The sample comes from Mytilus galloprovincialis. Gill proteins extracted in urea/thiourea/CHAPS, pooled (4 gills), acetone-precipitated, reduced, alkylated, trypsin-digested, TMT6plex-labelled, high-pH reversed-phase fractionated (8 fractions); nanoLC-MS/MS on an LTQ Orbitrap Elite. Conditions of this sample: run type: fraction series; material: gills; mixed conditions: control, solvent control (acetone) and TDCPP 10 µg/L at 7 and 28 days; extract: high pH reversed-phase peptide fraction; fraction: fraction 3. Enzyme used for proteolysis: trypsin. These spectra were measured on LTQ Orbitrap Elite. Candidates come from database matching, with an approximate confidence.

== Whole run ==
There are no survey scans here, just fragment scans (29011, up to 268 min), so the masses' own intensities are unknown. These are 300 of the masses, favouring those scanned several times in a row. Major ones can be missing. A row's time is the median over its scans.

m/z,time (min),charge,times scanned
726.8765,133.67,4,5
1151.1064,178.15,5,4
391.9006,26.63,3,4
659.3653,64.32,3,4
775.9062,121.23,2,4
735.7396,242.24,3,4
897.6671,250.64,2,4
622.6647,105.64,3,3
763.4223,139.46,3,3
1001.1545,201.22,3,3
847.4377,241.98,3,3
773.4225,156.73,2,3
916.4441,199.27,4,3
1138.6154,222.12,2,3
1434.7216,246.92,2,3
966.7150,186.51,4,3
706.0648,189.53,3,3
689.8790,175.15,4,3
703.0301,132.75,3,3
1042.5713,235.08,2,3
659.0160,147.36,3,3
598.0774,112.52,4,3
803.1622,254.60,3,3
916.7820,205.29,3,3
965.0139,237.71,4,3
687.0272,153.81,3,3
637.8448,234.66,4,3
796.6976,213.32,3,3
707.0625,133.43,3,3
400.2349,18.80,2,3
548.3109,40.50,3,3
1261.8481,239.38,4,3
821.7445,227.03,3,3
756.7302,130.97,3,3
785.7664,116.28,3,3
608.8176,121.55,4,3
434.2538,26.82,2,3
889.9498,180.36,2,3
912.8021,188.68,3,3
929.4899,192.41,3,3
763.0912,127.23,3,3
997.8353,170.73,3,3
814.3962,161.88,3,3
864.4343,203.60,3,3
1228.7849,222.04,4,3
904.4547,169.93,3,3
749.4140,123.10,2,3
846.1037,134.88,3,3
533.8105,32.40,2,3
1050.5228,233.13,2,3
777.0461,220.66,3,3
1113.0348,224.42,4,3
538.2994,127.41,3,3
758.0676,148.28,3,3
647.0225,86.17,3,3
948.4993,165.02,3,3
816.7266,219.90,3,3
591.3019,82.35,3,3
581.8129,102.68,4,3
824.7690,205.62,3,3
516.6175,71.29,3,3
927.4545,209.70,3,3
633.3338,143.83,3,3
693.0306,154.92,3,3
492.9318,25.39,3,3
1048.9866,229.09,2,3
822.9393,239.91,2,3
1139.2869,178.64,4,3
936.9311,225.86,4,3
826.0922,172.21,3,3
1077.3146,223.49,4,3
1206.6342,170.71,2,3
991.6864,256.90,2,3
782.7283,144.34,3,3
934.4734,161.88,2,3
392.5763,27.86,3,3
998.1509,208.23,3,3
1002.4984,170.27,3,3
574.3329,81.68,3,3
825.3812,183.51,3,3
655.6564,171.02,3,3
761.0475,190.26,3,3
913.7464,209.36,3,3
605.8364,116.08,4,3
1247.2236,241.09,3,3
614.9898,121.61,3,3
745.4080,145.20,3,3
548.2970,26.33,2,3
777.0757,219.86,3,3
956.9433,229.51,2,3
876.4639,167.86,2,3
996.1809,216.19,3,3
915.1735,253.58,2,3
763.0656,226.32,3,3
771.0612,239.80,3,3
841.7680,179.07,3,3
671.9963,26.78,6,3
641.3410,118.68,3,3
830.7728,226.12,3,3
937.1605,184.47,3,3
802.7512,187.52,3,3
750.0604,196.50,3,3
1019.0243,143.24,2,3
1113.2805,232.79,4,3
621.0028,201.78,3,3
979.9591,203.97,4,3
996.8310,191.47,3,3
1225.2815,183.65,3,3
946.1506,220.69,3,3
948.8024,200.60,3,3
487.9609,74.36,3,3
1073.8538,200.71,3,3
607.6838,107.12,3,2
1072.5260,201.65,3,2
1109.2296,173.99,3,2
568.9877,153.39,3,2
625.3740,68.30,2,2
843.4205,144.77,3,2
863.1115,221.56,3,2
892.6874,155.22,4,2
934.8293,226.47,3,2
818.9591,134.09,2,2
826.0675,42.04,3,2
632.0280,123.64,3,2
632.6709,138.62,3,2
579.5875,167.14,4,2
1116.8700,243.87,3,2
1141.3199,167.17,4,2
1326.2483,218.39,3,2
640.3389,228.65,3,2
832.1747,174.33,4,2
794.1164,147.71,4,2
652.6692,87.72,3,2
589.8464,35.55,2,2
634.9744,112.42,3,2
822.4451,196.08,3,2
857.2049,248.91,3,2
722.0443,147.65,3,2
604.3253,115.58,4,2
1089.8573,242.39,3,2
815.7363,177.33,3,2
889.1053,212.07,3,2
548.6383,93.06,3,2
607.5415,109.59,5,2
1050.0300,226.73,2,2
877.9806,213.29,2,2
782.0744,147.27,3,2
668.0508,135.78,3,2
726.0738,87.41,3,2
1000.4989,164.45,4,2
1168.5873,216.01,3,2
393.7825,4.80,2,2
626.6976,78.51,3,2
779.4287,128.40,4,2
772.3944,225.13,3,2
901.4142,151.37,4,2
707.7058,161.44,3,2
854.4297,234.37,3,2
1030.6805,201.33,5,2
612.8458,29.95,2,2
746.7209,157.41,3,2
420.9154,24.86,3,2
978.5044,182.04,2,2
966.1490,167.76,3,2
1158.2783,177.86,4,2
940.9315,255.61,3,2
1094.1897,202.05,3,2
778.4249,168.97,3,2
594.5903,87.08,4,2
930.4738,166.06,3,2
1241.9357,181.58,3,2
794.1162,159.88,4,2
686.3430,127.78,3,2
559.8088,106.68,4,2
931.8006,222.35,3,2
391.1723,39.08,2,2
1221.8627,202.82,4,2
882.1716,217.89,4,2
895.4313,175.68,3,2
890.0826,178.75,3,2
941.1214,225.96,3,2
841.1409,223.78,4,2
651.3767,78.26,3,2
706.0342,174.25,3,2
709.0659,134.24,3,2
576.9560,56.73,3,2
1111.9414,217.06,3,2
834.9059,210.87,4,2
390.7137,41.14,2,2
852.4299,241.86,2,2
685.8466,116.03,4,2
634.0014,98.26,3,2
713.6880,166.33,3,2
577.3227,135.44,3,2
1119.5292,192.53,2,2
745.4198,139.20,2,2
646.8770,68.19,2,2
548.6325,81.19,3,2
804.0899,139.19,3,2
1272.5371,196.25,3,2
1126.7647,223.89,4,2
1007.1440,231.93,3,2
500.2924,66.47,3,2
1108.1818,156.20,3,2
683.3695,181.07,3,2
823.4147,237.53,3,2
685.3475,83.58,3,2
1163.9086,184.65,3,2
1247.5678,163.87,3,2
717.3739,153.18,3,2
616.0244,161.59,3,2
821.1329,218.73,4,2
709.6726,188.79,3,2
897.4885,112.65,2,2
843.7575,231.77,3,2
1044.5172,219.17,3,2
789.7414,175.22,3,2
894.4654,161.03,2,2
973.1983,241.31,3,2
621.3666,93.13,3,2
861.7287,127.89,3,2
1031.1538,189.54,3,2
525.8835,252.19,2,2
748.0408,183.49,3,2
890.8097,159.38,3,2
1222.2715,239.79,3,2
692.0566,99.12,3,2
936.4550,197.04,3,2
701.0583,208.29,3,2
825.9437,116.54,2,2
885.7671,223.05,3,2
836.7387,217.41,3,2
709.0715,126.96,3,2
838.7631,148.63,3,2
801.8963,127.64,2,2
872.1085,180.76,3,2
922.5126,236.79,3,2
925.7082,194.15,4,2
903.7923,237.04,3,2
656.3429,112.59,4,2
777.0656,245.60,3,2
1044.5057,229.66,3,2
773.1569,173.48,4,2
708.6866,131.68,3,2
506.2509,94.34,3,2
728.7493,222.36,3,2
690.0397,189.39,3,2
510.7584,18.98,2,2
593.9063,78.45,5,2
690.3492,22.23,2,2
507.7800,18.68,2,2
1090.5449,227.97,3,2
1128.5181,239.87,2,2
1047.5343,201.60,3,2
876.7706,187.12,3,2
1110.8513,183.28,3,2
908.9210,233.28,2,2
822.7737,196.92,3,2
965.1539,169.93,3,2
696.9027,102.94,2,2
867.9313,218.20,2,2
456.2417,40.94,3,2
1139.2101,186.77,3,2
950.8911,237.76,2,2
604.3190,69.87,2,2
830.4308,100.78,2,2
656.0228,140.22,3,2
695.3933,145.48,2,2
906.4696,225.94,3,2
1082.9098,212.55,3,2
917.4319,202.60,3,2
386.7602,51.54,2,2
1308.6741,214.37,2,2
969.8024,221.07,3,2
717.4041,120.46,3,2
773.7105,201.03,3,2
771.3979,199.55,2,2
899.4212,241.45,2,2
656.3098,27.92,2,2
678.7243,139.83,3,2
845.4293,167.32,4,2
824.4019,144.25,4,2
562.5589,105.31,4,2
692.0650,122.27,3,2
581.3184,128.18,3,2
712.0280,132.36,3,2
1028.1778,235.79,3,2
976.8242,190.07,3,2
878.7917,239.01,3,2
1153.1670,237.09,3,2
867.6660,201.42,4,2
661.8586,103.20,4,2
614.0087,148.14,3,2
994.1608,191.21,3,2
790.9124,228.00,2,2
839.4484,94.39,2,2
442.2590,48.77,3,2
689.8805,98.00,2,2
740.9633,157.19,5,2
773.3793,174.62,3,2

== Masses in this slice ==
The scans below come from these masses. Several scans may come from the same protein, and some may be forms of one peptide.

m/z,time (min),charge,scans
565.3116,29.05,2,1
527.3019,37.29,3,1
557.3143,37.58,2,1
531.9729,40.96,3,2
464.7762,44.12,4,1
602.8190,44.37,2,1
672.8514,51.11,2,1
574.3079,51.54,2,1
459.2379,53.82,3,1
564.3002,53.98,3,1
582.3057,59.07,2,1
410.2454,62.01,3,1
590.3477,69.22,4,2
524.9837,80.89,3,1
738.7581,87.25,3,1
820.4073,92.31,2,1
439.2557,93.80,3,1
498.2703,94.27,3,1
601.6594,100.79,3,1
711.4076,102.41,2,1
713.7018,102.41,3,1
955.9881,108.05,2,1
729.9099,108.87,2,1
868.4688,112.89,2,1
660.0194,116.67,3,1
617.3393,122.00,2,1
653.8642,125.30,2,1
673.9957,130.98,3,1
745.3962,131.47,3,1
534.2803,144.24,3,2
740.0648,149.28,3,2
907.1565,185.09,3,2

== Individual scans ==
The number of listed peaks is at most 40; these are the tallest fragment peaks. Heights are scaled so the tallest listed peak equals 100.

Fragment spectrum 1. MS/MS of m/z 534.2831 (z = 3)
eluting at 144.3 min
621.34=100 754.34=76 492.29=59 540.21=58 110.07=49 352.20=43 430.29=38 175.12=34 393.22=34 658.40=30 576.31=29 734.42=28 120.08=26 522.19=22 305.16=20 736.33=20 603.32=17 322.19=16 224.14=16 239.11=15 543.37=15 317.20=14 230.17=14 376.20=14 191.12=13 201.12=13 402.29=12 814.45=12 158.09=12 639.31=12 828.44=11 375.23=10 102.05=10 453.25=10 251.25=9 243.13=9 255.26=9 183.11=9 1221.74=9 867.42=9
Peaks accounted for: 102.05 is imm(E), 110.07 is imm(H), 120.08 is imm(F), 158.09 is y1-NH3+, 175.12 is y1+, 239.11 is internal HT, 243.13 is internal LE, 305.16 is y2-NH3+, 322.19 is y2+, 352.20 is b3+, 376.20 is y3-NH3+, 393.22 is y3+, 453.25 is b4+, 492.29 is y4+, 603.32 is y5-H2O+, 621.34 is y5+, 639.31 is b6+, 734.42 is y6+, 736.33 is b7-H2O+, 754.34 is b7+, 867.42 is b8+
Proposed peptide: TIHTADDLLEVAFR
P(correct): 99%
Source protein: EF-hand domain-containing protein (MGAL_10B074860, A0A8B6GHU1)

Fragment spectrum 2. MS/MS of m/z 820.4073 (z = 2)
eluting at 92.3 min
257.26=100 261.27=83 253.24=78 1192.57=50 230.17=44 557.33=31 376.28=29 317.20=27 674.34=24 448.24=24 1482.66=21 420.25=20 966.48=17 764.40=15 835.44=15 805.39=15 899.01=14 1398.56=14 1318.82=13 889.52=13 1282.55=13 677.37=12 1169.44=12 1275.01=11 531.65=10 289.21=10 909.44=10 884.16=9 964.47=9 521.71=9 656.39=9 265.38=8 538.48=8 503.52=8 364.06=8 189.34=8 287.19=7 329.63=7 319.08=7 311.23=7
Peaks accounted for: 230.17 is whole tag, 289.21 is a1+, 317.20 is b1+, 376.28 is y1+, 420.25 is a2+, 448.24 is b2+, 674.34 is b4+, 677.37 is y4+, 764.40 is y5+, 805.39 is b5+, 835.44 is y6+, 966.48 is y7+, 1192.57 is y9+
Proposed peptide: [+229.1629]-SMPEMASGEDK[+229.1629]
P(correct): 99%
Source protein: Protein phosphatase 1B (MGAL_10B087211, A0A8B6FGQ8)

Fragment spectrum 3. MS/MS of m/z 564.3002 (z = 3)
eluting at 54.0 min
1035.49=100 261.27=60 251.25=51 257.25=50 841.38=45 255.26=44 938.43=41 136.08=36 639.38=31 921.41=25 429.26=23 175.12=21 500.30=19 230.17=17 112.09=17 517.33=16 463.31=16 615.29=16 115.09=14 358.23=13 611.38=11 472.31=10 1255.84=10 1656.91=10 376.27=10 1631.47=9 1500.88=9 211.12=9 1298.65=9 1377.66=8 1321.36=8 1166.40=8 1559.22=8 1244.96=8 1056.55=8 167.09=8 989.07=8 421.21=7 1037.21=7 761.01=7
Peaks accounted for: 112.09 is imm(R-NH3), 136.08 is imm(Y), 175.12 is y1+, 230.17 is whole tag, 358.23 is b2+, 421.21 is internal PPPE, 429.26 is b3+, 472.31 is a4+, 500.30 is b4+, 615.29 is y4+, 639.38 is b5-NH3+, 841.38 is y6+, 921.41 is y7-NH3+, 938.43 is y7+, 1035.49 is y8+
Proposed peptide: [+229.1629]-GAAARPPPEYYNR
P(correct): 99%
Source protein: RNA-binding protein 4 (MGAL_10B084481, A0A8B6FIE8)

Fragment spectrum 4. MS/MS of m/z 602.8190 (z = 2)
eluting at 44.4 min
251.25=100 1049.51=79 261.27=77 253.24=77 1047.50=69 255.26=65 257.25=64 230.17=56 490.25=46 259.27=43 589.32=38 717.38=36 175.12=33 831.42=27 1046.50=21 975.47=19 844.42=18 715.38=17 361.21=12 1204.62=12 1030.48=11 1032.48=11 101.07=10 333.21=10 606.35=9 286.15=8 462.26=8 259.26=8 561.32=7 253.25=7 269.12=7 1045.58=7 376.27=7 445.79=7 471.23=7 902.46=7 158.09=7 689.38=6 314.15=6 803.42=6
Peaks accounted for: 101.07 is imm(Q), 158.09 is y1-NH3+, 175.12 is y1+, 230.17 is whole tag, 286.15 is y2-NH3+, 314.15 is internal QNA, 333.21 is a1+, 361.21 is b1+, 462.26 is a2+, 471.23 is y4-NH3+, 490.25 is b2+, 561.32 is a3+, 589.32 is b3+, 689.38 is a4+, 715.38 is y6+, 717.38 is b4+, 831.42 is b5+, 844.42 is y7+, 902.46 is b6+, 1204.62 is prec+
Proposed peptide: [+229.1629]-MEVQNAQR
P(correct): 99%
Source protein: ATP synthase subunit b (MGAL_10B057900, A0A8B6F178)

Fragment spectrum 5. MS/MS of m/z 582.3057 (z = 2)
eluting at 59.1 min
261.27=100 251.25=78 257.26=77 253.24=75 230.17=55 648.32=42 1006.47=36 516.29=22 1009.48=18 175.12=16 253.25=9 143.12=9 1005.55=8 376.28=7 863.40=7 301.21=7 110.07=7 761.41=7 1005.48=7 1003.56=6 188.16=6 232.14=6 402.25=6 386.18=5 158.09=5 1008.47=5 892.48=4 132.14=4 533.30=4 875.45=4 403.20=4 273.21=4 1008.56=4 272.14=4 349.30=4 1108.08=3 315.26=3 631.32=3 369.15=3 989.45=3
Peaks accounted for: 158.09 is y1-NH3+, 175.12 is y1+, 230.17 is whole tag, 272.14 is y2-NH3+, 273.21 is a1+, 301.21 is b1+, 386.18 is y3-NH3+, 402.25 is b2+, 403.20 is y3+, 516.29 is y4+, 533.30 is b3+, 631.32 is y5+, 648.32 is b4+, 761.41 is b5+, 863.40 is y7+, 875.45 is b6+
Proposed peptide: [+229.1629]-ATMDINNR
P(correct): 99%
Source protein: Importin-7 (MGAL_10B021751, A0A8B6CT69)

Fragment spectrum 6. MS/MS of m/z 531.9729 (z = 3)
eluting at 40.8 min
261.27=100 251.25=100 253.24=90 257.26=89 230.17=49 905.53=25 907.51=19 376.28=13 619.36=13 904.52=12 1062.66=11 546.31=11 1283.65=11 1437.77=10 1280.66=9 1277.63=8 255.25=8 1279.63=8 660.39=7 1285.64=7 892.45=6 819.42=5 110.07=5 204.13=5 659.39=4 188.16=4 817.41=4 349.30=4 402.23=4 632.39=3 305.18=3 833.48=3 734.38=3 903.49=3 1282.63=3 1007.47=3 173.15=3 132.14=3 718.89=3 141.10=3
Peaks accounted for: 230.17 is whole tag, 376.28 is y1+, 619.36 is y4+, 734.38 is y5+, 817.41 is y6-H2O+, 892.45 is y7+, 1007.47 is y8+
Proposed peptide: [+229.1629]-K[+229.1629]DGTDGGEK[+229.1629]
P(correct): 90%
Source protein: E2 NEDD8-conjugating enzyme (MGAL_10B077453, A0A8B6CLG9)

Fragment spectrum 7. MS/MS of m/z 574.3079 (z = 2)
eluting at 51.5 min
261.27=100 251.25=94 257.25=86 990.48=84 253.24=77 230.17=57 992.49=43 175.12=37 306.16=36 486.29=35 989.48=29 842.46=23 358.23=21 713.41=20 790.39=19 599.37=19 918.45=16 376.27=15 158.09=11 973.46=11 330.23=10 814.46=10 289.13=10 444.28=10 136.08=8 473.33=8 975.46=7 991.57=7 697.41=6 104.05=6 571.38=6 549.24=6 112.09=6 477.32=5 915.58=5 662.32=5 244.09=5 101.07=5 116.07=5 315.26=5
Peaks accounted for: 101.07 is imm(Q), 104.05 is imm(M), 112.09 is imm(R-NH3), 158.09 is y1-NH3+, 175.12 is y1+, 230.17 is whole tag, 289.13 is y2-NH3+, 306.16 is y2+, 330.23 is a1+, 358.23 is b1+, 486.29 is b2+, 549.24 is y4+, 571.38 is a3+, 599.37 is b3+, 662.32 is y5+, 713.41 is b4+, 790.39 is y6+, 814.46 is a5+, 842.46 is b5+
Proposed peptide: [+229.1629]-QQLNEMR
P(correct): 99%
Source protein: Microtubule-associated protein RP/EB family member 1 (MGAL_10B003077, A0A8B6D1I6)

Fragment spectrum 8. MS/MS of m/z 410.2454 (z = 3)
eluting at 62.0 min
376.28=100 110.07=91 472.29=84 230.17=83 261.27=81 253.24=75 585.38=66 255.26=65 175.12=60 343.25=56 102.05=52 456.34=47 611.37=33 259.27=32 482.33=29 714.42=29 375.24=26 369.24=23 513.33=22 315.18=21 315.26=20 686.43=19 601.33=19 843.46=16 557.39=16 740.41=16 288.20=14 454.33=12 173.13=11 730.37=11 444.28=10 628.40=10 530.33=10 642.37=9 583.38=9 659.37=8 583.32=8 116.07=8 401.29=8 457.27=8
Peaks accounted for: 102.05 is imm(E), 175.12 is y1+, 230.17 is whole tag, 288.20 is y2+, 375.24 is y3+, 472.29 is y4+, 482.33 is b2-NH3+, 583.32 is y5-H2O+, 601.33 is y5+, 611.37 is b3-NH3+, 628.40 is b3+, 730.37 is y6+, 740.41 is b4-NH3+, 843.46 is y7+
Proposed peptide: [+229.1629]-RLEEPSLR
P(correct): 99%
Source protein: dynamin GTPase (MGAL_10B014411, A0A8B6E6Z9)

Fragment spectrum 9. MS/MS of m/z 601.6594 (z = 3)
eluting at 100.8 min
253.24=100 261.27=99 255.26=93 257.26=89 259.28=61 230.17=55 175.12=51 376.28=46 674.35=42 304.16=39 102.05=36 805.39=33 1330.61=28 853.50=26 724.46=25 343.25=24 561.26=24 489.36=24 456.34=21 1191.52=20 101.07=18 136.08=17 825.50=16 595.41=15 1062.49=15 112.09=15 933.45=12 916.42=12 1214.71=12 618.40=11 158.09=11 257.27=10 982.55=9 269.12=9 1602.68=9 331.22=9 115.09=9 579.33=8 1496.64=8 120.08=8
Peaks accounted for: 101.07 is imm(Q), 102.05 is imm(E), 112.09 is imm(R-NH3), 158.09 is y1-NH3+, 175.12 is y1+, 230.17 is whole tag, 304.16 is y2+, 343.25 is b1+, 456.34 is b2+, 561.26 is y4+, 595.41 is b3-NH3+, 674.35 is y5+, 724.46 is b4-NH3+, 805.39 is y6+, 853.50 is b5-NH3+, 916.42 is y7-NH3+, 933.45 is y7+, 1062.49 is y8+, 1191.52 is y9+, 1330.61 is y10-NH3+
Proposed peptide: [+229.1629]-LIREEQMLQEER
P(correct): 99%
Source protein: Meiosis-specific nuclear structural protein 1 (MGAL_10B002829, A0A8B6FQY4)

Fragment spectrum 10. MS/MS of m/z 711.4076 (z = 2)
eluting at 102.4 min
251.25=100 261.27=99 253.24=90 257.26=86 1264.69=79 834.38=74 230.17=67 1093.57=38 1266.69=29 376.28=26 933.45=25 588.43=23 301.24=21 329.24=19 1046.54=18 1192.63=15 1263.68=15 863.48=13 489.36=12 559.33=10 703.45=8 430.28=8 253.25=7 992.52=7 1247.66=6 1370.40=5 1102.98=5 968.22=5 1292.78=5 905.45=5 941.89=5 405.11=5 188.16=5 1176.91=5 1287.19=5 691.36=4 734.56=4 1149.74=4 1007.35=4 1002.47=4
Peaks accounted for: 230.17 is whole tag, 301.24 is a1+, 329.24 is b1+, 376.28 is y1+, 405.11 is internal EC[+57.0215]D, 430.28 is b2+, 489.36 is y2+, 559.33 is b3+, 588.43 is y3+, 703.45 is y4+, 834.38 is b5+, 863.48 is y5+, 933.45 is b6+, 1046.54 is b7+, 1093.57 is y7+
Proposed peptide: [+229.1629]-VTEC[+57.0215]DVLK[+229.1629]
P(correct): 99%
Source protein: RNA-binding protein 4 (MGAL_10B084481, A0A8B6FIE8)

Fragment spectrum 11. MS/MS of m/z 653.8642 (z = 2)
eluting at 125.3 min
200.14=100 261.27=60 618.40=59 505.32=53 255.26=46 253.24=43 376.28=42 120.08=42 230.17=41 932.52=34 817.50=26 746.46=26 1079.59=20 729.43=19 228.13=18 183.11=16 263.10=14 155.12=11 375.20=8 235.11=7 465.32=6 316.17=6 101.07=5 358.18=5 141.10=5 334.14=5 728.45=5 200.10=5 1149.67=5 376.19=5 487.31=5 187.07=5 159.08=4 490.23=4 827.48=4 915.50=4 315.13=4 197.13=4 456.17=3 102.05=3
Peaks accounted for: 101.07 is imm(Q), 102.05 is imm(E), 120.08 is imm(F), 159.08 is internal DA-CO, 187.07 is internal DA, 200.10 is internal AQ, 200.14 is a2+, 228.13 is b2+, 230.17 is whole tag, 235.11 is internal FD-CO, 263.10 is internal FD, 315.13 is internal DAQ, 334.14 is internal FDA, 358.18 is b3-NH3+, 375.20 is b3+, 376.19 is internal LFD, 376.28 is y1+, 487.31 is y2-H2O+, 490.23 is b4+, 505.32 is y2+, 618.40 is y3+, 728.45 is y4-H2O+, 729.43 is y4-NH3+, 746.46 is y4+, 817.50 is y5+, 915.50 is y6-NH3+, 932.52 is y6+, 1079.59 is y7+
Proposed peptide: NLFDAQLEK[+229.1629]
P(correct): 99%
Source protein: Link domain-containing protein (MGAL_10B058414, A0A8B6BRW7)

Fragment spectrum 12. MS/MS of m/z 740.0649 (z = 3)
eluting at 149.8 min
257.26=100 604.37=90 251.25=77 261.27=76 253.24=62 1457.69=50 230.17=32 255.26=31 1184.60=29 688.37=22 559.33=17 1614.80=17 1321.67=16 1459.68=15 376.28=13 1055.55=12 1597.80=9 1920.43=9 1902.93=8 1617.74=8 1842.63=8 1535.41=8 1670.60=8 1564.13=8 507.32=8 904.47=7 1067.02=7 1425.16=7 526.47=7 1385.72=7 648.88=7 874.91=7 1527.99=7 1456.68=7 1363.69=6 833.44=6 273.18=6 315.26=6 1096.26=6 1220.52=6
Peaks accounted for: 230.17 is whole tag, 315.26 is a1+, 376.28 is y1+, 507.32 is y2+, 559.33 is b3+, 604.37 is y3+, 688.37 is b4+, 833.44 is y5+, 904.47 is y6+, 1055.55 is b7-NH3+, 1184.60 is b8-NH3+, 1597.80 is b12-NH3+, 1614.80 is b12+
Proposed peptide: [+229.1629]-LTDEIRDEIANDPMK[+229.1629]
P(correct): 99%
Source protein: EF-hand domain-containing protein (MGAL_10B074860, A0A8B6GHU1)

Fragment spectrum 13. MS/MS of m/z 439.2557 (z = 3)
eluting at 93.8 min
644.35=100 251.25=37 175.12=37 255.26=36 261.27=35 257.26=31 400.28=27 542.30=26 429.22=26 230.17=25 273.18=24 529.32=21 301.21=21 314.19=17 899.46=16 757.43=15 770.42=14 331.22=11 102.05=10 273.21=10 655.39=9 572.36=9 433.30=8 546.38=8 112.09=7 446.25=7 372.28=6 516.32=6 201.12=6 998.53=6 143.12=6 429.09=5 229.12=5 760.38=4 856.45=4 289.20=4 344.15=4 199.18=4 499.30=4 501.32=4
Peaks accounted for: 102.05 is imm(E), 112.09 is imm(R-NH3), 175.12 is y1+, 201.12 is internal VE-CO, 229.12 is internal VE, 230.17 is whole tag, 273.21 is a1+, 301.21 is b1+, 314.19 is y2-NH3+, 331.22 is y2+, 344.15 is internal VED, 372.28 is a2+, 400.28 is b2+, 429.22 is y3-NH3+, 446.25 is y3+, 501.32 is a3+, 529.32 is b3+, 542.30 is y4-NH3+, 644.35 is b4+, 655.39 is y5-NH3+, 757.43 is b5+, 770.42 is y6-NH3+, 899.46 is y7-NH3+, 998.53 is y8-NH3+
Proposed peptide: [+229.1629]-AVEDLIDRR
P(correct): 99%
Source protein: Meiosis-specific nuclear structural protein 1 (MGAL_10B002829, A0A8B6FQY4)

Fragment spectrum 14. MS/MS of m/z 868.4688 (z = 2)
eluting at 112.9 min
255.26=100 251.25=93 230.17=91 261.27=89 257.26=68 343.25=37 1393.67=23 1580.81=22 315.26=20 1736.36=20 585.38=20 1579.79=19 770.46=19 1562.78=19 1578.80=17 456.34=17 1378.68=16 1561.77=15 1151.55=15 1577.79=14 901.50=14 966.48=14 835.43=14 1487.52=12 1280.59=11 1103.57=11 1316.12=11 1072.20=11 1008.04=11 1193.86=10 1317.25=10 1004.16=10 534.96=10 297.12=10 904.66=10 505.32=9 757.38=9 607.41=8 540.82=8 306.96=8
Peaks accounted for: 230.17 is whole tag, 315.26 is a1+, 343.25 is b1+, 456.34 is b2+, 505.32 is y2+, 585.38 is b3+, 770.46 is b5+, 835.43 is y5+, 901.50 is b6+, 966.48 is y6+, 1151.55 is y8+, 1280.59 is y9+, 1393.67 is y10+
Proposed peptide: [+229.1629]-LLEANMSNEEK[+229.1629]
P(correct): 99%
Source protein: Meiosis-specific nuclear structural protein 1 (MGAL_10B002829, A0A8B6FQY4)

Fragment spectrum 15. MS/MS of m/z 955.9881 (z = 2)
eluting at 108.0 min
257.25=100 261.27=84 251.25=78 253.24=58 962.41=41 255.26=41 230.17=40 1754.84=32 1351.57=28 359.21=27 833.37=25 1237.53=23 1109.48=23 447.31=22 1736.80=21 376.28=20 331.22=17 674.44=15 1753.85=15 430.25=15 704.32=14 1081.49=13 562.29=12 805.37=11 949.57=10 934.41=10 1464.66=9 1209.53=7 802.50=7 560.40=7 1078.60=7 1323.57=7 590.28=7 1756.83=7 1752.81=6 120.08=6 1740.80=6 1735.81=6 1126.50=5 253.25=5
Peaks accounted for: 120.08 is imm(F), 230.17 is whole tag, 331.22 is a1+, 359.21 is b1+, 376.28 is y1+, 430.25 is b2+, 447.31 is y2+, 560.40 is y3+, 562.29 is a3+, 590.28 is b3+, 674.44 is y4+, 704.32 is b4+, 802.50 is y5+, 805.37 is a5+, 833.37 is b5+, 934.41 is a6+, 949.57 is y6+, 962.41 is b6+, 1078.60 is y7+, 1081.49 is a7+, 1109.48 is b7+, 1237.53 is b8+, 1323.57 is a9+, 1351.57 is b9+, 1464.66 is b10+
Proposed peptide: [+229.1629]-EAC[+57.0215]NEEFQNLAK[+229.1629]
P(correct): 99%
Source protein: EF-hand domain-containing protein (MGAL_10B074860, A0A8B6GHU1)

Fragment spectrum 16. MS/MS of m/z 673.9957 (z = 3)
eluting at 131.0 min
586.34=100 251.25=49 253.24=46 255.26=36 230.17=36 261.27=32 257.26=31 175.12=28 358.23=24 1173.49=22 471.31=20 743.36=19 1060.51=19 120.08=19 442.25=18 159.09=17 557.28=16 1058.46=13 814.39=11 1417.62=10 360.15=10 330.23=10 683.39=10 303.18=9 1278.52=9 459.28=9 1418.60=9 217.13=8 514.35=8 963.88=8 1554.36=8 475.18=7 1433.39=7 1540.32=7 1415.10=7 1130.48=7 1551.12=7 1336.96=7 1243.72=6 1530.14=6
Peaks accounted for: 120.08 is imm(F), 159.09 is imm(W), 175.12 is y1+, 230.17 is whole tag, 330.23 is a1+, 358.23 is b1+, 360.15 is internal DPF, 442.25 is y3-NH3+, 459.28 is y3+, 471.31 is b2+, 475.18 is internal DPFD, 557.28 is y4-NH3+, 586.34 is b3+, 683.39 is b4+, 743.36 is y5-NH3+, 814.39 is y6-NH3+, 1058.46 is y8-NH3+, 1060.51 is b7+, 1173.49 is y9-NH3+, 1417.62 is y11-NH3+
Proposed peptide: [+229.1629]-QIDPFDDEAWDQRR
P(correct): 99%
Source protein: Meiosis-specific nuclear structural protein 1 (MGAL_10B002829, A0A8B6FQY4)

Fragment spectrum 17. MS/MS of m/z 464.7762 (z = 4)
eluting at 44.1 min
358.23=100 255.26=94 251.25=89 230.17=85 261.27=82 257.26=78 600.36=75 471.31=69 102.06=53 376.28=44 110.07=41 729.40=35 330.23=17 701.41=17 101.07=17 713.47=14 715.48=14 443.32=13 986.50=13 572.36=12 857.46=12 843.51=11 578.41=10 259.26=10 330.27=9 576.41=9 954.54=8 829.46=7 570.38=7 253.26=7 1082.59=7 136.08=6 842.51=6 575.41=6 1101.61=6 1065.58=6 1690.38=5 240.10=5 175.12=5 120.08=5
Peaks accounted for: 101.07 is imm(Q), 102.06 is imm(E), 110.07 is imm(H), 230.17 is whole tag, 330.23 is a1+, 358.23 is b1+, 376.28 is y1+, 443.32 is a2+, 471.31 is b2+, 572.36 is a3+, 600.36 is b3+, 701.41 is a4+, 729.40 is b4+, 829.46 is a5+, 857.46 is b5+, 986.50 is b6+
Proposed peptide: [+229.1629]-QLEEQEHK[+229.1629]K[+229.1629]
P(correct): 99%
Source protein: Meiosis-specific nuclear structural protein 1 (MGAL_10B002829, A0A8B6FQY4)

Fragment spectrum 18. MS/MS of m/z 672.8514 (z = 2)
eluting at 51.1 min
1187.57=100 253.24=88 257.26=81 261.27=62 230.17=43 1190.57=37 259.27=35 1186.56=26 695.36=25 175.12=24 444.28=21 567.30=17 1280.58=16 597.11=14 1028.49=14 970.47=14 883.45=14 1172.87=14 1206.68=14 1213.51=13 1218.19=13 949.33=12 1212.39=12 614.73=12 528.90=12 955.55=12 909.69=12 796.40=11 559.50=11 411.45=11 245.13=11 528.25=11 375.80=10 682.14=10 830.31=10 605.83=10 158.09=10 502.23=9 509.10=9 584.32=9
Peaks accounted for: 158.09 is y1-NH3+, 175.12 is y1+, 230.17 is whole tag, 245.13 is y2-NH3+, 567.30 is b3+, 695.36 is b4+, 796.40 is b5+, 883.45 is b6+, 970.47 is b7+, 1028.49 is y9+
Proposed peptide: [+229.1629]-SSYQTSSLSR
P(correct): 95%
Source protein: F-box protein 20 (MGAL_10B076727, A0A8B6EA03)

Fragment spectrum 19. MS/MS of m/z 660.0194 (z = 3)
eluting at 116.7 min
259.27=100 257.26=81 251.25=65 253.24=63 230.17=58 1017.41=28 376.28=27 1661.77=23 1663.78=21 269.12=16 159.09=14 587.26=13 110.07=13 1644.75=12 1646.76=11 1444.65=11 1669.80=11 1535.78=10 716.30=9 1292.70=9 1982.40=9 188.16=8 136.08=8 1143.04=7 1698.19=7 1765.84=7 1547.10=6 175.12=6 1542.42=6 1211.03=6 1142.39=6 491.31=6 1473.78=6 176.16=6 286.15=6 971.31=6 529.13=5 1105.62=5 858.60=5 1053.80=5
Peaks accounted for: 159.09 is imm(W), 230.17 is whole tag, 269.12 is b2-NH3+, 286.15 is b2+, 376.28 is y1+, 491.31 is y2+, 587.26 is b4+, 716.30 is b5+, 1017.41 is b7+
Proposed peptide: ERWDEWDLK[+229.1629]DK[+229.1629]
P(correct): 99%
Source protein: EF-hand domain-containing protein (MGAL_10B074860, A0A8B6GHU1)

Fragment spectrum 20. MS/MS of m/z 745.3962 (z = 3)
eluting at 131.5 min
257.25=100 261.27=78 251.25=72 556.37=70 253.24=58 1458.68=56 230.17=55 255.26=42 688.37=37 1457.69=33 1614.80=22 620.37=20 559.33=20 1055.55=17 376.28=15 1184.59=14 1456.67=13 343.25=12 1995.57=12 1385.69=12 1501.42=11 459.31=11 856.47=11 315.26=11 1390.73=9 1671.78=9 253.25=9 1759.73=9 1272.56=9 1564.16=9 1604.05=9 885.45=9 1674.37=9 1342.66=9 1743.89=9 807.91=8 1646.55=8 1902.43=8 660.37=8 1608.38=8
Compared with scan 12, the neutral mass is about 15.99 Da heavier. Recurring here: that scan's b3+, b4+, b12+ and y1+. Shifted by that mass: scan 12's y3+ to 620.37.
Peaks accounted for: 230.17 is whole tag, 315.26 is a1+, 343.25 is b1+, 376.28 is y1+, 459.31 is y2-CH4SO+, 556.37 is y3-CH4SO+, 559.33 is b3+, 620.37 is y3+, 660.37 is a4+, 688.37 is b4+, 807.91 is b12++, 856.47 is y6-CH4SO+, 1055.55 is b7-NH3+, 1184.59 is b8-NH3+, 1614.80 is b12+
Proposed peptide: [+229.1629]-LTDEIRDEIANDPM[+15.9949]K[+229.1629]
P(correct): 90%
Source protein: EF-hand domain-containing protein (MGAL_10B074860, A0A8B6GHU1)

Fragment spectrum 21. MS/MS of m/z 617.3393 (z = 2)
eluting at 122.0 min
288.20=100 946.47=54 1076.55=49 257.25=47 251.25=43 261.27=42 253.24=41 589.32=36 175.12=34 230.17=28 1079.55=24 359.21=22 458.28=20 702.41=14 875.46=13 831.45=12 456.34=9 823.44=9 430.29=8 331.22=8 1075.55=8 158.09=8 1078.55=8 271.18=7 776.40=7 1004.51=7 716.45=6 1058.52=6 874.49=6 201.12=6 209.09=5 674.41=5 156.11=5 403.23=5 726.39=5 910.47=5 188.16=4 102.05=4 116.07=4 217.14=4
Peaks accounted for: 102.05 is imm(E), 158.09 is y1-NH3+, 175.12 is y1+, 230.17 is whole tag, 271.18 is y2-NH3+, 288.20 is y2+, 331.22 is a1+, 359.21 is b1+, 403.23 is y3+, 430.29 is a2+, 458.28 is b2+, 589.32 is b3+, 674.41 is a4+, 702.41 is b4+, 776.40 is y6+, 831.45 is b5+, 875.46 is y7+, 946.47 is b6+
Proposed peptide: [+229.1629]-EVMLEDLR
P(correct): 99%
Source protein: EF-hand domain-containing protein (MGAL_10B074860, A0A8B6GHU1)

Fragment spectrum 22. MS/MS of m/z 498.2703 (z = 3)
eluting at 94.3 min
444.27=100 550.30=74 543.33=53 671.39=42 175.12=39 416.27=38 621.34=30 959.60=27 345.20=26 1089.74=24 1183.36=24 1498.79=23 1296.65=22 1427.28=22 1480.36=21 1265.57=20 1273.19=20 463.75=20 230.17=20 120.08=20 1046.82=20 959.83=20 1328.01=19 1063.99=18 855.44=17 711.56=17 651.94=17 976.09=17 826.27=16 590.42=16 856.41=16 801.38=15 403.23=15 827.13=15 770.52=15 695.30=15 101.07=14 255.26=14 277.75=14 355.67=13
Peaks accounted for: 101.07 is imm(Q), 120.08 is imm(F), 175.12 is y1+, 230.17 is whole tag, 345.20 is b1+, 403.23 is y3+, 416.27 is a2+, 444.27 is b2+, 543.33 is b3+, 550.30 is y4+, 621.34 is y5+, 671.39 is b4+, 855.44 is b6-NH3+
Proposed peptide: [+229.1629]-DVVQNSAFVER
P(correct): 99%
Source protein: Heat shock protein 90 (hsp90-2, C0Z203)

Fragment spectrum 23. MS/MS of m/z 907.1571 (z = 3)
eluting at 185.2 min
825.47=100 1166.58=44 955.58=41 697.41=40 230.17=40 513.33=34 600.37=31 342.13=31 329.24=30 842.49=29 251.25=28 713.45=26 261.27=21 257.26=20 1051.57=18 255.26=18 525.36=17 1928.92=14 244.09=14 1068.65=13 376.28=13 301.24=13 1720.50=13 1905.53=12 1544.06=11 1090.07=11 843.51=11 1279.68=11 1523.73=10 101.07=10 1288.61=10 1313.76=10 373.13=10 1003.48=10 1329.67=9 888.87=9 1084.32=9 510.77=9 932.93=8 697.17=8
Peaks accounted for: 101.07 is imm(Q), 230.17 is whole tag, 244.09 is internal DQ, 301.24 is a1+, 329.24 is b1+, 342.13 is internal PED, 373.13 is internal EDQ, 376.28 is y1+, 513.33 is y2+, 525.36 is b3+, 600.37 is y3+, 697.41 is b5+, 713.45 is y4+, 825.47 is b6+, 842.49 is y5+, 955.58 is y6+, 1051.57 is b8+, 1068.65 is y7+, 1166.58 is b9+, 1279.68 is b10+, 1523.73 is b12+
Proposed peptide: [+229.1629]-VPVGDQPEDIEDQIIELSHK[+229.1629]
P(correct): 99%
Source protein: dynamin GTPase (MGAL_10B014411, A0A8B6E6Z9)

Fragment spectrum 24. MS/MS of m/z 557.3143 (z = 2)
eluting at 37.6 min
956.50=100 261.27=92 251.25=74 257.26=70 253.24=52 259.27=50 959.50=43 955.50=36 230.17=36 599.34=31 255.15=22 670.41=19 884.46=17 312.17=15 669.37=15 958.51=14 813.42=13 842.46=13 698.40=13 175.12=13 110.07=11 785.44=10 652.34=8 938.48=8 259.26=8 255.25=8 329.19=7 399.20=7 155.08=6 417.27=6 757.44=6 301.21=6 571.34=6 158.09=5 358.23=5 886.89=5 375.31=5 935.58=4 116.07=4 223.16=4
Peaks accounted for: 158.09 is y1-NH3+, 175.12 is y1+, 230.17 is whole tag, 255.15 is y2-NH3+, 301.21 is b1+, 312.17 is y3-NH3+, 329.19 is y3+, 358.23 is b2+, 399.20 is y4-NH3+, 417.27 is a3+, 571.34 is a5+, 599.34 is b5+, 652.34 is y7-NH3+, 669.37 is y7+, 670.41 is a6+, 698.40 is b6+, 757.44 is a7+, 785.44 is b7+, 813.42 is y9+, 842.46 is b8+
Proposed peptide: [+229.1629]-AGSPGVSGPR
P(correct): 99%
Source protein: Uncharacterized protein (MGAL_10B003274, A0A8B6EZW5)

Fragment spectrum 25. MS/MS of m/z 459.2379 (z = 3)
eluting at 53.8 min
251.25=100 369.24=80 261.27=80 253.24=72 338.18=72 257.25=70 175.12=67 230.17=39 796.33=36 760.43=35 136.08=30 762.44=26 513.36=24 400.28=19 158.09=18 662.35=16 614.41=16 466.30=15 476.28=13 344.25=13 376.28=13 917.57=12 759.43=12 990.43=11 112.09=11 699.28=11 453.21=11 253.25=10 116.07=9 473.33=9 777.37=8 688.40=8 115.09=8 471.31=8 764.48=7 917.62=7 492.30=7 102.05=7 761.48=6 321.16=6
Peaks accounted for: 112.09 is imm(R-NH3), 136.08 is imm(Y), 158.09 is y1-NH3+, 175.12 is y1+, 230.17 is whole tag, 321.16 is y2-NH3+, 338.18 is y2+, 453.21 is y3+, 466.30 is b2-NH3+, 699.28 is y5+, 796.33 is y6+, 990.43 is y8+
Proposed peptide: [+229.1629]-RPPPMDDYR
P(correct): 99%
Source protein: RNA-binding protein 4 (MGAL_10B084481, A0A8B6FIE8)

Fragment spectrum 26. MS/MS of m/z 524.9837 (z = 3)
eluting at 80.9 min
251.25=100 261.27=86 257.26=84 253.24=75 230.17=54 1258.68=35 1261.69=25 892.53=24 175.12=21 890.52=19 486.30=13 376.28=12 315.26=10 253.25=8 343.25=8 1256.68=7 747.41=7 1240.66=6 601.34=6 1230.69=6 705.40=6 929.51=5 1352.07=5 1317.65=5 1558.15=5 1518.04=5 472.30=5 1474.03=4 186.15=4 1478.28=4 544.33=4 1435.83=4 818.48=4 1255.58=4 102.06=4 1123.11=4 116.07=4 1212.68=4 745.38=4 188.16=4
Peaks accounted for: 102.06 is imm(E), 175.12 is y1+, 230.17 is whole tag, 315.26 is a1+, 343.25 is b1+, 472.30 is b2+, 486.30 is y4+, 544.33 is b5++, 601.34 is b3+, 1212.68 is y8-H2O+, 1230.69 is y8+
Proposed peptide: [+229.1629]-IEEEK[+229.1629]PTIR
P(correct): 90%
Source protein: F-box protein 20 (MGAL_10B076727, A0A8B6EA03)

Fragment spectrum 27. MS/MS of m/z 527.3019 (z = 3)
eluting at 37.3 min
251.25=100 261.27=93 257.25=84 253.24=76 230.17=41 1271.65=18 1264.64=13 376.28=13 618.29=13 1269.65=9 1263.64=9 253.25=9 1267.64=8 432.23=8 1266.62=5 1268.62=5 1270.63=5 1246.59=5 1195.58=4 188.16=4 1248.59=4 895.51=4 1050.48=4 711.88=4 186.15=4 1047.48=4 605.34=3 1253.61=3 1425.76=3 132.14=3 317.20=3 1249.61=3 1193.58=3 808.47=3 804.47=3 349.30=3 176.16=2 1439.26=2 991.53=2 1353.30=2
Peaks accounted for: 230.17 is whole tag, 317.20 is b1+, 376.28 is y1+, 432.23 is b2+, 605.34 is y3+, 618.29 is b4+
Proposed peptide: [+229.1629]-SDADK[+229.1629]NDK[+229.1629]
P(correct): 80%
Other possibilities: anything else 20%
Source protein: Heat shock protein 90 (hsp90-2, C0Z203), if the peptide is right

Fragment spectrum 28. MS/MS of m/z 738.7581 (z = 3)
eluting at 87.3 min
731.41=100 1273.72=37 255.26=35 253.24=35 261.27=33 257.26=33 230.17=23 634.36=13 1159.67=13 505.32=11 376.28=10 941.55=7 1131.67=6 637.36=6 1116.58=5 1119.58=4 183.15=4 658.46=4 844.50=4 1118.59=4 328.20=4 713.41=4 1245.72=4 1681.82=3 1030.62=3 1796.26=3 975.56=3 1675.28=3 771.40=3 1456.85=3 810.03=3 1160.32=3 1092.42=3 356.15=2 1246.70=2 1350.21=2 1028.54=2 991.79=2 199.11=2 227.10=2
Peaks accounted for: 199.11 is internal PE-CO, 227.10 is internal PE, 230.17 is whole tag, 356.15 is internal PEE, 376.28 is y1+, 505.32 is y2+, 634.36 is y3+, 637.36 is b8++, 658.46 is b2+, 713.41 is y4-H2O+, 731.41 is y4+, 844.50 is y5+, 941.55 is y6+, 1030.62 is b6+, 1131.67 is a7+, 1159.67 is b7+, 1245.72 is a8+, 1273.72 is b8+
Proposed peptide: [+229.1629]-AK[+229.1629]VESGENPLPEEK[+229.1629]
P(correct): 99%
Source protein: Cytochrome c oxidase assembly factor 6 (MGAL_10B063698, A0A8B6BWF7)

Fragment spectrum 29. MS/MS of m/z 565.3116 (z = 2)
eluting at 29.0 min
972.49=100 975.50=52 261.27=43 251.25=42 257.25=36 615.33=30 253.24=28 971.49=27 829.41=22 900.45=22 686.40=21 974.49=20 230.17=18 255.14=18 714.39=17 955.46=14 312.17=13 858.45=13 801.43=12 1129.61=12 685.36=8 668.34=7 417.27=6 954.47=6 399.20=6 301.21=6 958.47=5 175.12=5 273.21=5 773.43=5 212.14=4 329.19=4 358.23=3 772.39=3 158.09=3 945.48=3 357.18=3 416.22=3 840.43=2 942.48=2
Against scan 24, this peptide measures about 15.99 Da heavier. The peaks in common include that scan's b1+, b2+, y1+ and y3+. Shifted by that mass: scan 24's b5+ to 615.33, b6+ to 714.39, b7+ to 801.43, b8+ to 858.45, y7+ to 685.36.
Peaks accounted for: 158.09 is y1-NH3+, 175.12 is y1+, 230.17 is whole tag, 255.14 is y2-NH3+, 273.21 is a1+, 301.21 is b1+, 312.17 is y3-NH3+, 329.19 is y3+, 357.18 is internal SP[+15.9949]GV, 358.23 is b2+, 399.20 is y4-NH3+, 416.22 is y4+, 417.27 is a3+, 615.33 is b5+, 668.34 is y7-NH3+, 685.36 is y7+, 686.40 is a6+, 714.39 is b6+, 772.39 is y8+, 773.43 is a7+, 801.43 is b7+, 829.41 is y9+, 840.43 is b8-H2O+, 858.45 is b8+, 1129.61 is prec+
Proposed peptide: [+229.1629]-AGSP[+15.9949]GVSGPR
P(correct): 75%
Other possibilities: anything else 25%
Source protein: Uncharacterized protein (MGAL_10B003274, A0A8B6EZW5), if the peptide is right

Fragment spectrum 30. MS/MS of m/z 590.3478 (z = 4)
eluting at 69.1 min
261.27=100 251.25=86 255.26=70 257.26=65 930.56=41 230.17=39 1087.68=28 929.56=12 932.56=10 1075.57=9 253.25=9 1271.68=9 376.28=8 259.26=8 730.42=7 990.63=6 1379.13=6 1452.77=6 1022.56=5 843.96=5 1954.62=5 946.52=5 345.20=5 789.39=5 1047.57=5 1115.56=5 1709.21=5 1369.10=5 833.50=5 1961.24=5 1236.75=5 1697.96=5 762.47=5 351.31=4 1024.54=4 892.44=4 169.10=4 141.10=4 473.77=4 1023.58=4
Peaks accounted for: 230.17 is whole tag, 345.20 is b1+, 376.28 is y1+, 473.77 is b4++, 946.52 is b4+, 990.63 is y5+, 1047.57 is a5+, 1075.57 is b5+, 1087.68 is y6+, 1271.68 is b7+
Proposed peptide: [+229.1629]-DK[+229.1629]EDEPVPAEGK[+229.1629]K[+229.1629]
P(correct): 90%
Source protein: Myosin heavy chain 6/7 (MGAL_10B051510, A0A8B6GIC2)

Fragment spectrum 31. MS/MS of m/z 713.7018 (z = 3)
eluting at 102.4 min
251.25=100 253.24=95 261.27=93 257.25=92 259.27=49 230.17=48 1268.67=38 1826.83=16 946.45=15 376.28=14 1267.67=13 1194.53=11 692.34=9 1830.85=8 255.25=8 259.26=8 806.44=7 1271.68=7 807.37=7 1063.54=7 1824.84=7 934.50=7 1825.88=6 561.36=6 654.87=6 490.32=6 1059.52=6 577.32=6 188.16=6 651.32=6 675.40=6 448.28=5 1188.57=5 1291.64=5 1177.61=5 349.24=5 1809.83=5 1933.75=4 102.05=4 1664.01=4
Peaks accounted for: 102.05 is imm(E), 230.17 is whole tag, 349.24 is a1+, 376.28 is y1+, 448.28 is b2+, 490.32 is y2+, 561.36 is y3+, 577.32 is b3+, 675.40 is y4+, 692.34 is b4+, 806.44 is y5+, 807.37 is b5+, 934.50 is y6+, 946.45 is b6-NH3+, 1059.52 is b7-NH3+, 1063.54 is y7+, 1188.57 is b8-NH3+
Proposed peptide: [+229.1629]-FAEDDRIEQMNANK[+229.1629]
P(correct): 90%
Source protein: Meiosis-specific nuclear structural protein 1 (MGAL_10B002829, A0A8B6FQY4)

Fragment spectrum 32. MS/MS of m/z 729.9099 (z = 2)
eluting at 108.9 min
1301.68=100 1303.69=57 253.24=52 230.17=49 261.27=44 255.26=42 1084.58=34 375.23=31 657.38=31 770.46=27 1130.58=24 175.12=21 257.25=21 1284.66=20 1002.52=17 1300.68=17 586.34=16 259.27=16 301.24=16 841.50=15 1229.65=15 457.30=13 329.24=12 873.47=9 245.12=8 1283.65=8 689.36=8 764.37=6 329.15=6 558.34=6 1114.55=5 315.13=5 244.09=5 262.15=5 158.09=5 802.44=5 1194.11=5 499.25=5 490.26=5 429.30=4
Peaks accounted for: 158.09 is y1-NH3+, 175.12 is y1+, 230.17 is whole tag, 245.12 is y2-NH3+, 262.15 is y2+, 301.24 is a1+, 315.13 is internal AQD, 329.15 is internal QEA, 329.24 is b1+, 375.23 is y3+, 429.30 is a2+, 457.30 is b2+, 490.26 is y4+, 558.34 is a3+, 586.34 is b3+, 657.38 is b4+, 689.36 is y6+, 770.46 is b5+, 802.44 is y7+, 841.50 is b6+, 873.47 is y8+, 1002.52 is y9+, 1084.58 is b8+, 1130.58 is y10+
Proposed peptide: [+229.1629]-VQEALAQDISR
P(correct): 99%
Source protein: Meiosis-specific nuclear structural protein 1 (MGAL_10B002829, A0A8B6FQY4)

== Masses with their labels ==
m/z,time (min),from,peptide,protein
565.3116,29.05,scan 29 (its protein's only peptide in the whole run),[+229.1629]-AGSP[+15.9949]GVSGPR (uncertain),"Uncharacterized protein (A0A8B6EZW5), if the peptide is right (rests on one peptide)"
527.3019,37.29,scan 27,[+229.1629]-SDADK[+229.1629]NDK[+229.1629] (uncertain),"hsp90-2, if the peptide is right"
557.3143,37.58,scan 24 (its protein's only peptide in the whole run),[+229.1629]-AGSPGVSGPR,Uncharacterized protein (A0A8B6EZW5) (rests on one peptide)
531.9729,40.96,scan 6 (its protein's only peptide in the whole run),[+229.1629]-K[+229.1629]DGTDGGEK[+229.1629],E2 NEDD8-conjugating enzyme (A0A8B6CLG9) (rests on one peptide)
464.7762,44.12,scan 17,[+229.1629]-QLEEQEHK[+229.1629]K[+229.1629],Meiosis-specific nuclear structural protein 1 (A0A8B6FQY4)
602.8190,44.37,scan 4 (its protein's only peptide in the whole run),[+229.1629]-MEVQNAQR,ATP synthase subunit b (A0A8B6F178) (rests on one peptide)
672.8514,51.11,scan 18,[+229.1629]-SSYQTSSLSR,F-box protein 20 (A0A8B6EA03)
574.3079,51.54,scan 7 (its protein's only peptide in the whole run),[+229.1629]-QQLNEMR,Microtubule-associated protein RP/EB family member 1 (A0A8B6D1I6) (rests on one peptide)
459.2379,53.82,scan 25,[+229.1629]-RPPPMDDYR,RNA-binding protein 4 (A0A8B6FIE8)
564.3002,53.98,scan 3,[+229.1629]-GAAARPPPEYYNR,RNA-binding protein 4 (A0A8B6FIE8)
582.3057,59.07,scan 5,[+229.1629]-ATMDINNR,Importin-7 (A0A8B6CT69)
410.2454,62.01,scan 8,[+229.1629]-RLEEPSLR,dynamin GTPase (A0A8B6E6Z9)
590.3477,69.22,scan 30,[+229.1629]-DK[+229.1629]EDEPVPAEGK[+229.1629]K[+229.1629],Myosin heavy chain 6/7 (A0A8B6GIC2)
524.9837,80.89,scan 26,[+229.1629]-IEEEK[+229.1629]PTIR,F-box protein 20 (A0A8B6EA03)
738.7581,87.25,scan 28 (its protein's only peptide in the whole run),[+229.1629]-AK[+229.1629]VESGENPLPEEK[+229.1629],Cytochrome c oxidase assembly factor 6 (A0A8B6BWF7) (rests on one peptide)
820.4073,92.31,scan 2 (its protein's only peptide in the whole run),[+229.1629]-SMPEMASGEDK[+229.1629],Protein phosphatase 1B (A0A8B6FGQ8) (rests on one peptide)
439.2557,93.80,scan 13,[+229.1629]-AVEDLIDRR,Meiosis-specific nuclear structural protein 1 (A0A8B6FQY4)
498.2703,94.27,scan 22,[+229.1629]-DVVQNSAFVER,hsp90-2
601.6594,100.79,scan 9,[+229.1629]-LIREEQMLQEER,Meiosis-specific nuclear structural protein 1 (A0A8B6FQY4)
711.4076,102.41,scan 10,[+229.1629]-VTEC[+57.0215]DVLK[+229.1629],RNA-binding protein 4 (A0A8B6FIE8)
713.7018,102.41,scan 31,[+229.1629]-FAEDDRIEQMNANK[+229.1629],Meiosis-specific nuclear structural protein 1 (A0A8B6FQY4)
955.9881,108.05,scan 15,[+229.1629]-EAC[+57.0215]NEEFQNLAK[+229.1629],EF-hand domain-containing protein (A0A8B6GHU1)
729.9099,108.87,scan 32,[+229.1629]-VQEALAQDISR,Meiosis-specific nuclear structural protein 1 (A0A8B6FQY4)
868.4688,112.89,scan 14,[+229.1629]-LLEANMSNEEK[+229.1629],Meiosis-specific nuclear structural protein 1 (A0A8B6FQY4)
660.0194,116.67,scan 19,ERWDEWDLK[+229.1629]DK[+229.1629],EF-hand domain-containing protein (A0A8B6GHU1)
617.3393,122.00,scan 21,[+229.1629]-EVMLEDLR,EF-hand domain-containing protein (A0A8B6GHU1)
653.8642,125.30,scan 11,NLFDAQLEK[+229.1629],Link domain-containing protein (A0A8B6BRW7)
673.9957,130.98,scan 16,[+229.1629]-QIDPFDDEAWDQRR,Meiosis-specific nuclear structural protein 1 (A0A8B6FQY4)
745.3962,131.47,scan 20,[+229.1629]-LTDEIRDEIANDPM[+15.9949]K[+229.1629],EF-hand domain-containing protein (A0A8B6GHU1)
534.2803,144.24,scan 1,TIHTADDLLEVAFR,EF-hand domain-containing protein (A0A8B6GHU1)
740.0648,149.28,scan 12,[+229.1629]-LTDEIRDEIANDPMK[+229.1629],EF-hand domain-containing protein (A0A8B6GHU1)
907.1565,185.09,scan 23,[+229.1629]-VPVGDQPEDIEDQIIELSHK[+229.1629],dynamin GTPase (A0A8B6E6Z9)

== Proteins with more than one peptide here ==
- Scans 1, 12, 15, 19, 20 and 21: 5 peptides of EF-hand domain-containing protein (MGAL_10B074860, A0A8B6GHU1). These scans cover residues 4-15, 399-406, 430-444, 457-467 and 530-543 of its 558 residues.
- Scans 3, 10 and 25: 3 peptides of RNA-binding protein 4 (MGAL_10B084481, A0A8B6FIE8). These scans cover residues 33-40, 158-166 and 203-215 of its 269 residues.
- Scans 8 and 23: 2 peptides of dynamin GTPase (MGAL_10B014411, A0A8B6E6Z9). These scans cover residues 155-174 and 425-432 of its 706 residues.
- Scans 9, 13, 14, 16, 17, 31 and 32: 7 peptides of Meiosis-specific nuclear structural protein 1 (MGAL_10B002829, A0A8B6FQY4). These scans cover residues 38-48, 79-90, 192-200, 333-343, 418-431, 442-450 and 524-537 of its 537 residues.
- Scans 18 and 26: 2 peptides of F-box protein 20 (MGAL_10B076727, A0A8B6EA03). These scans cover residues 288-297 and 490-498 of its 1061 residues.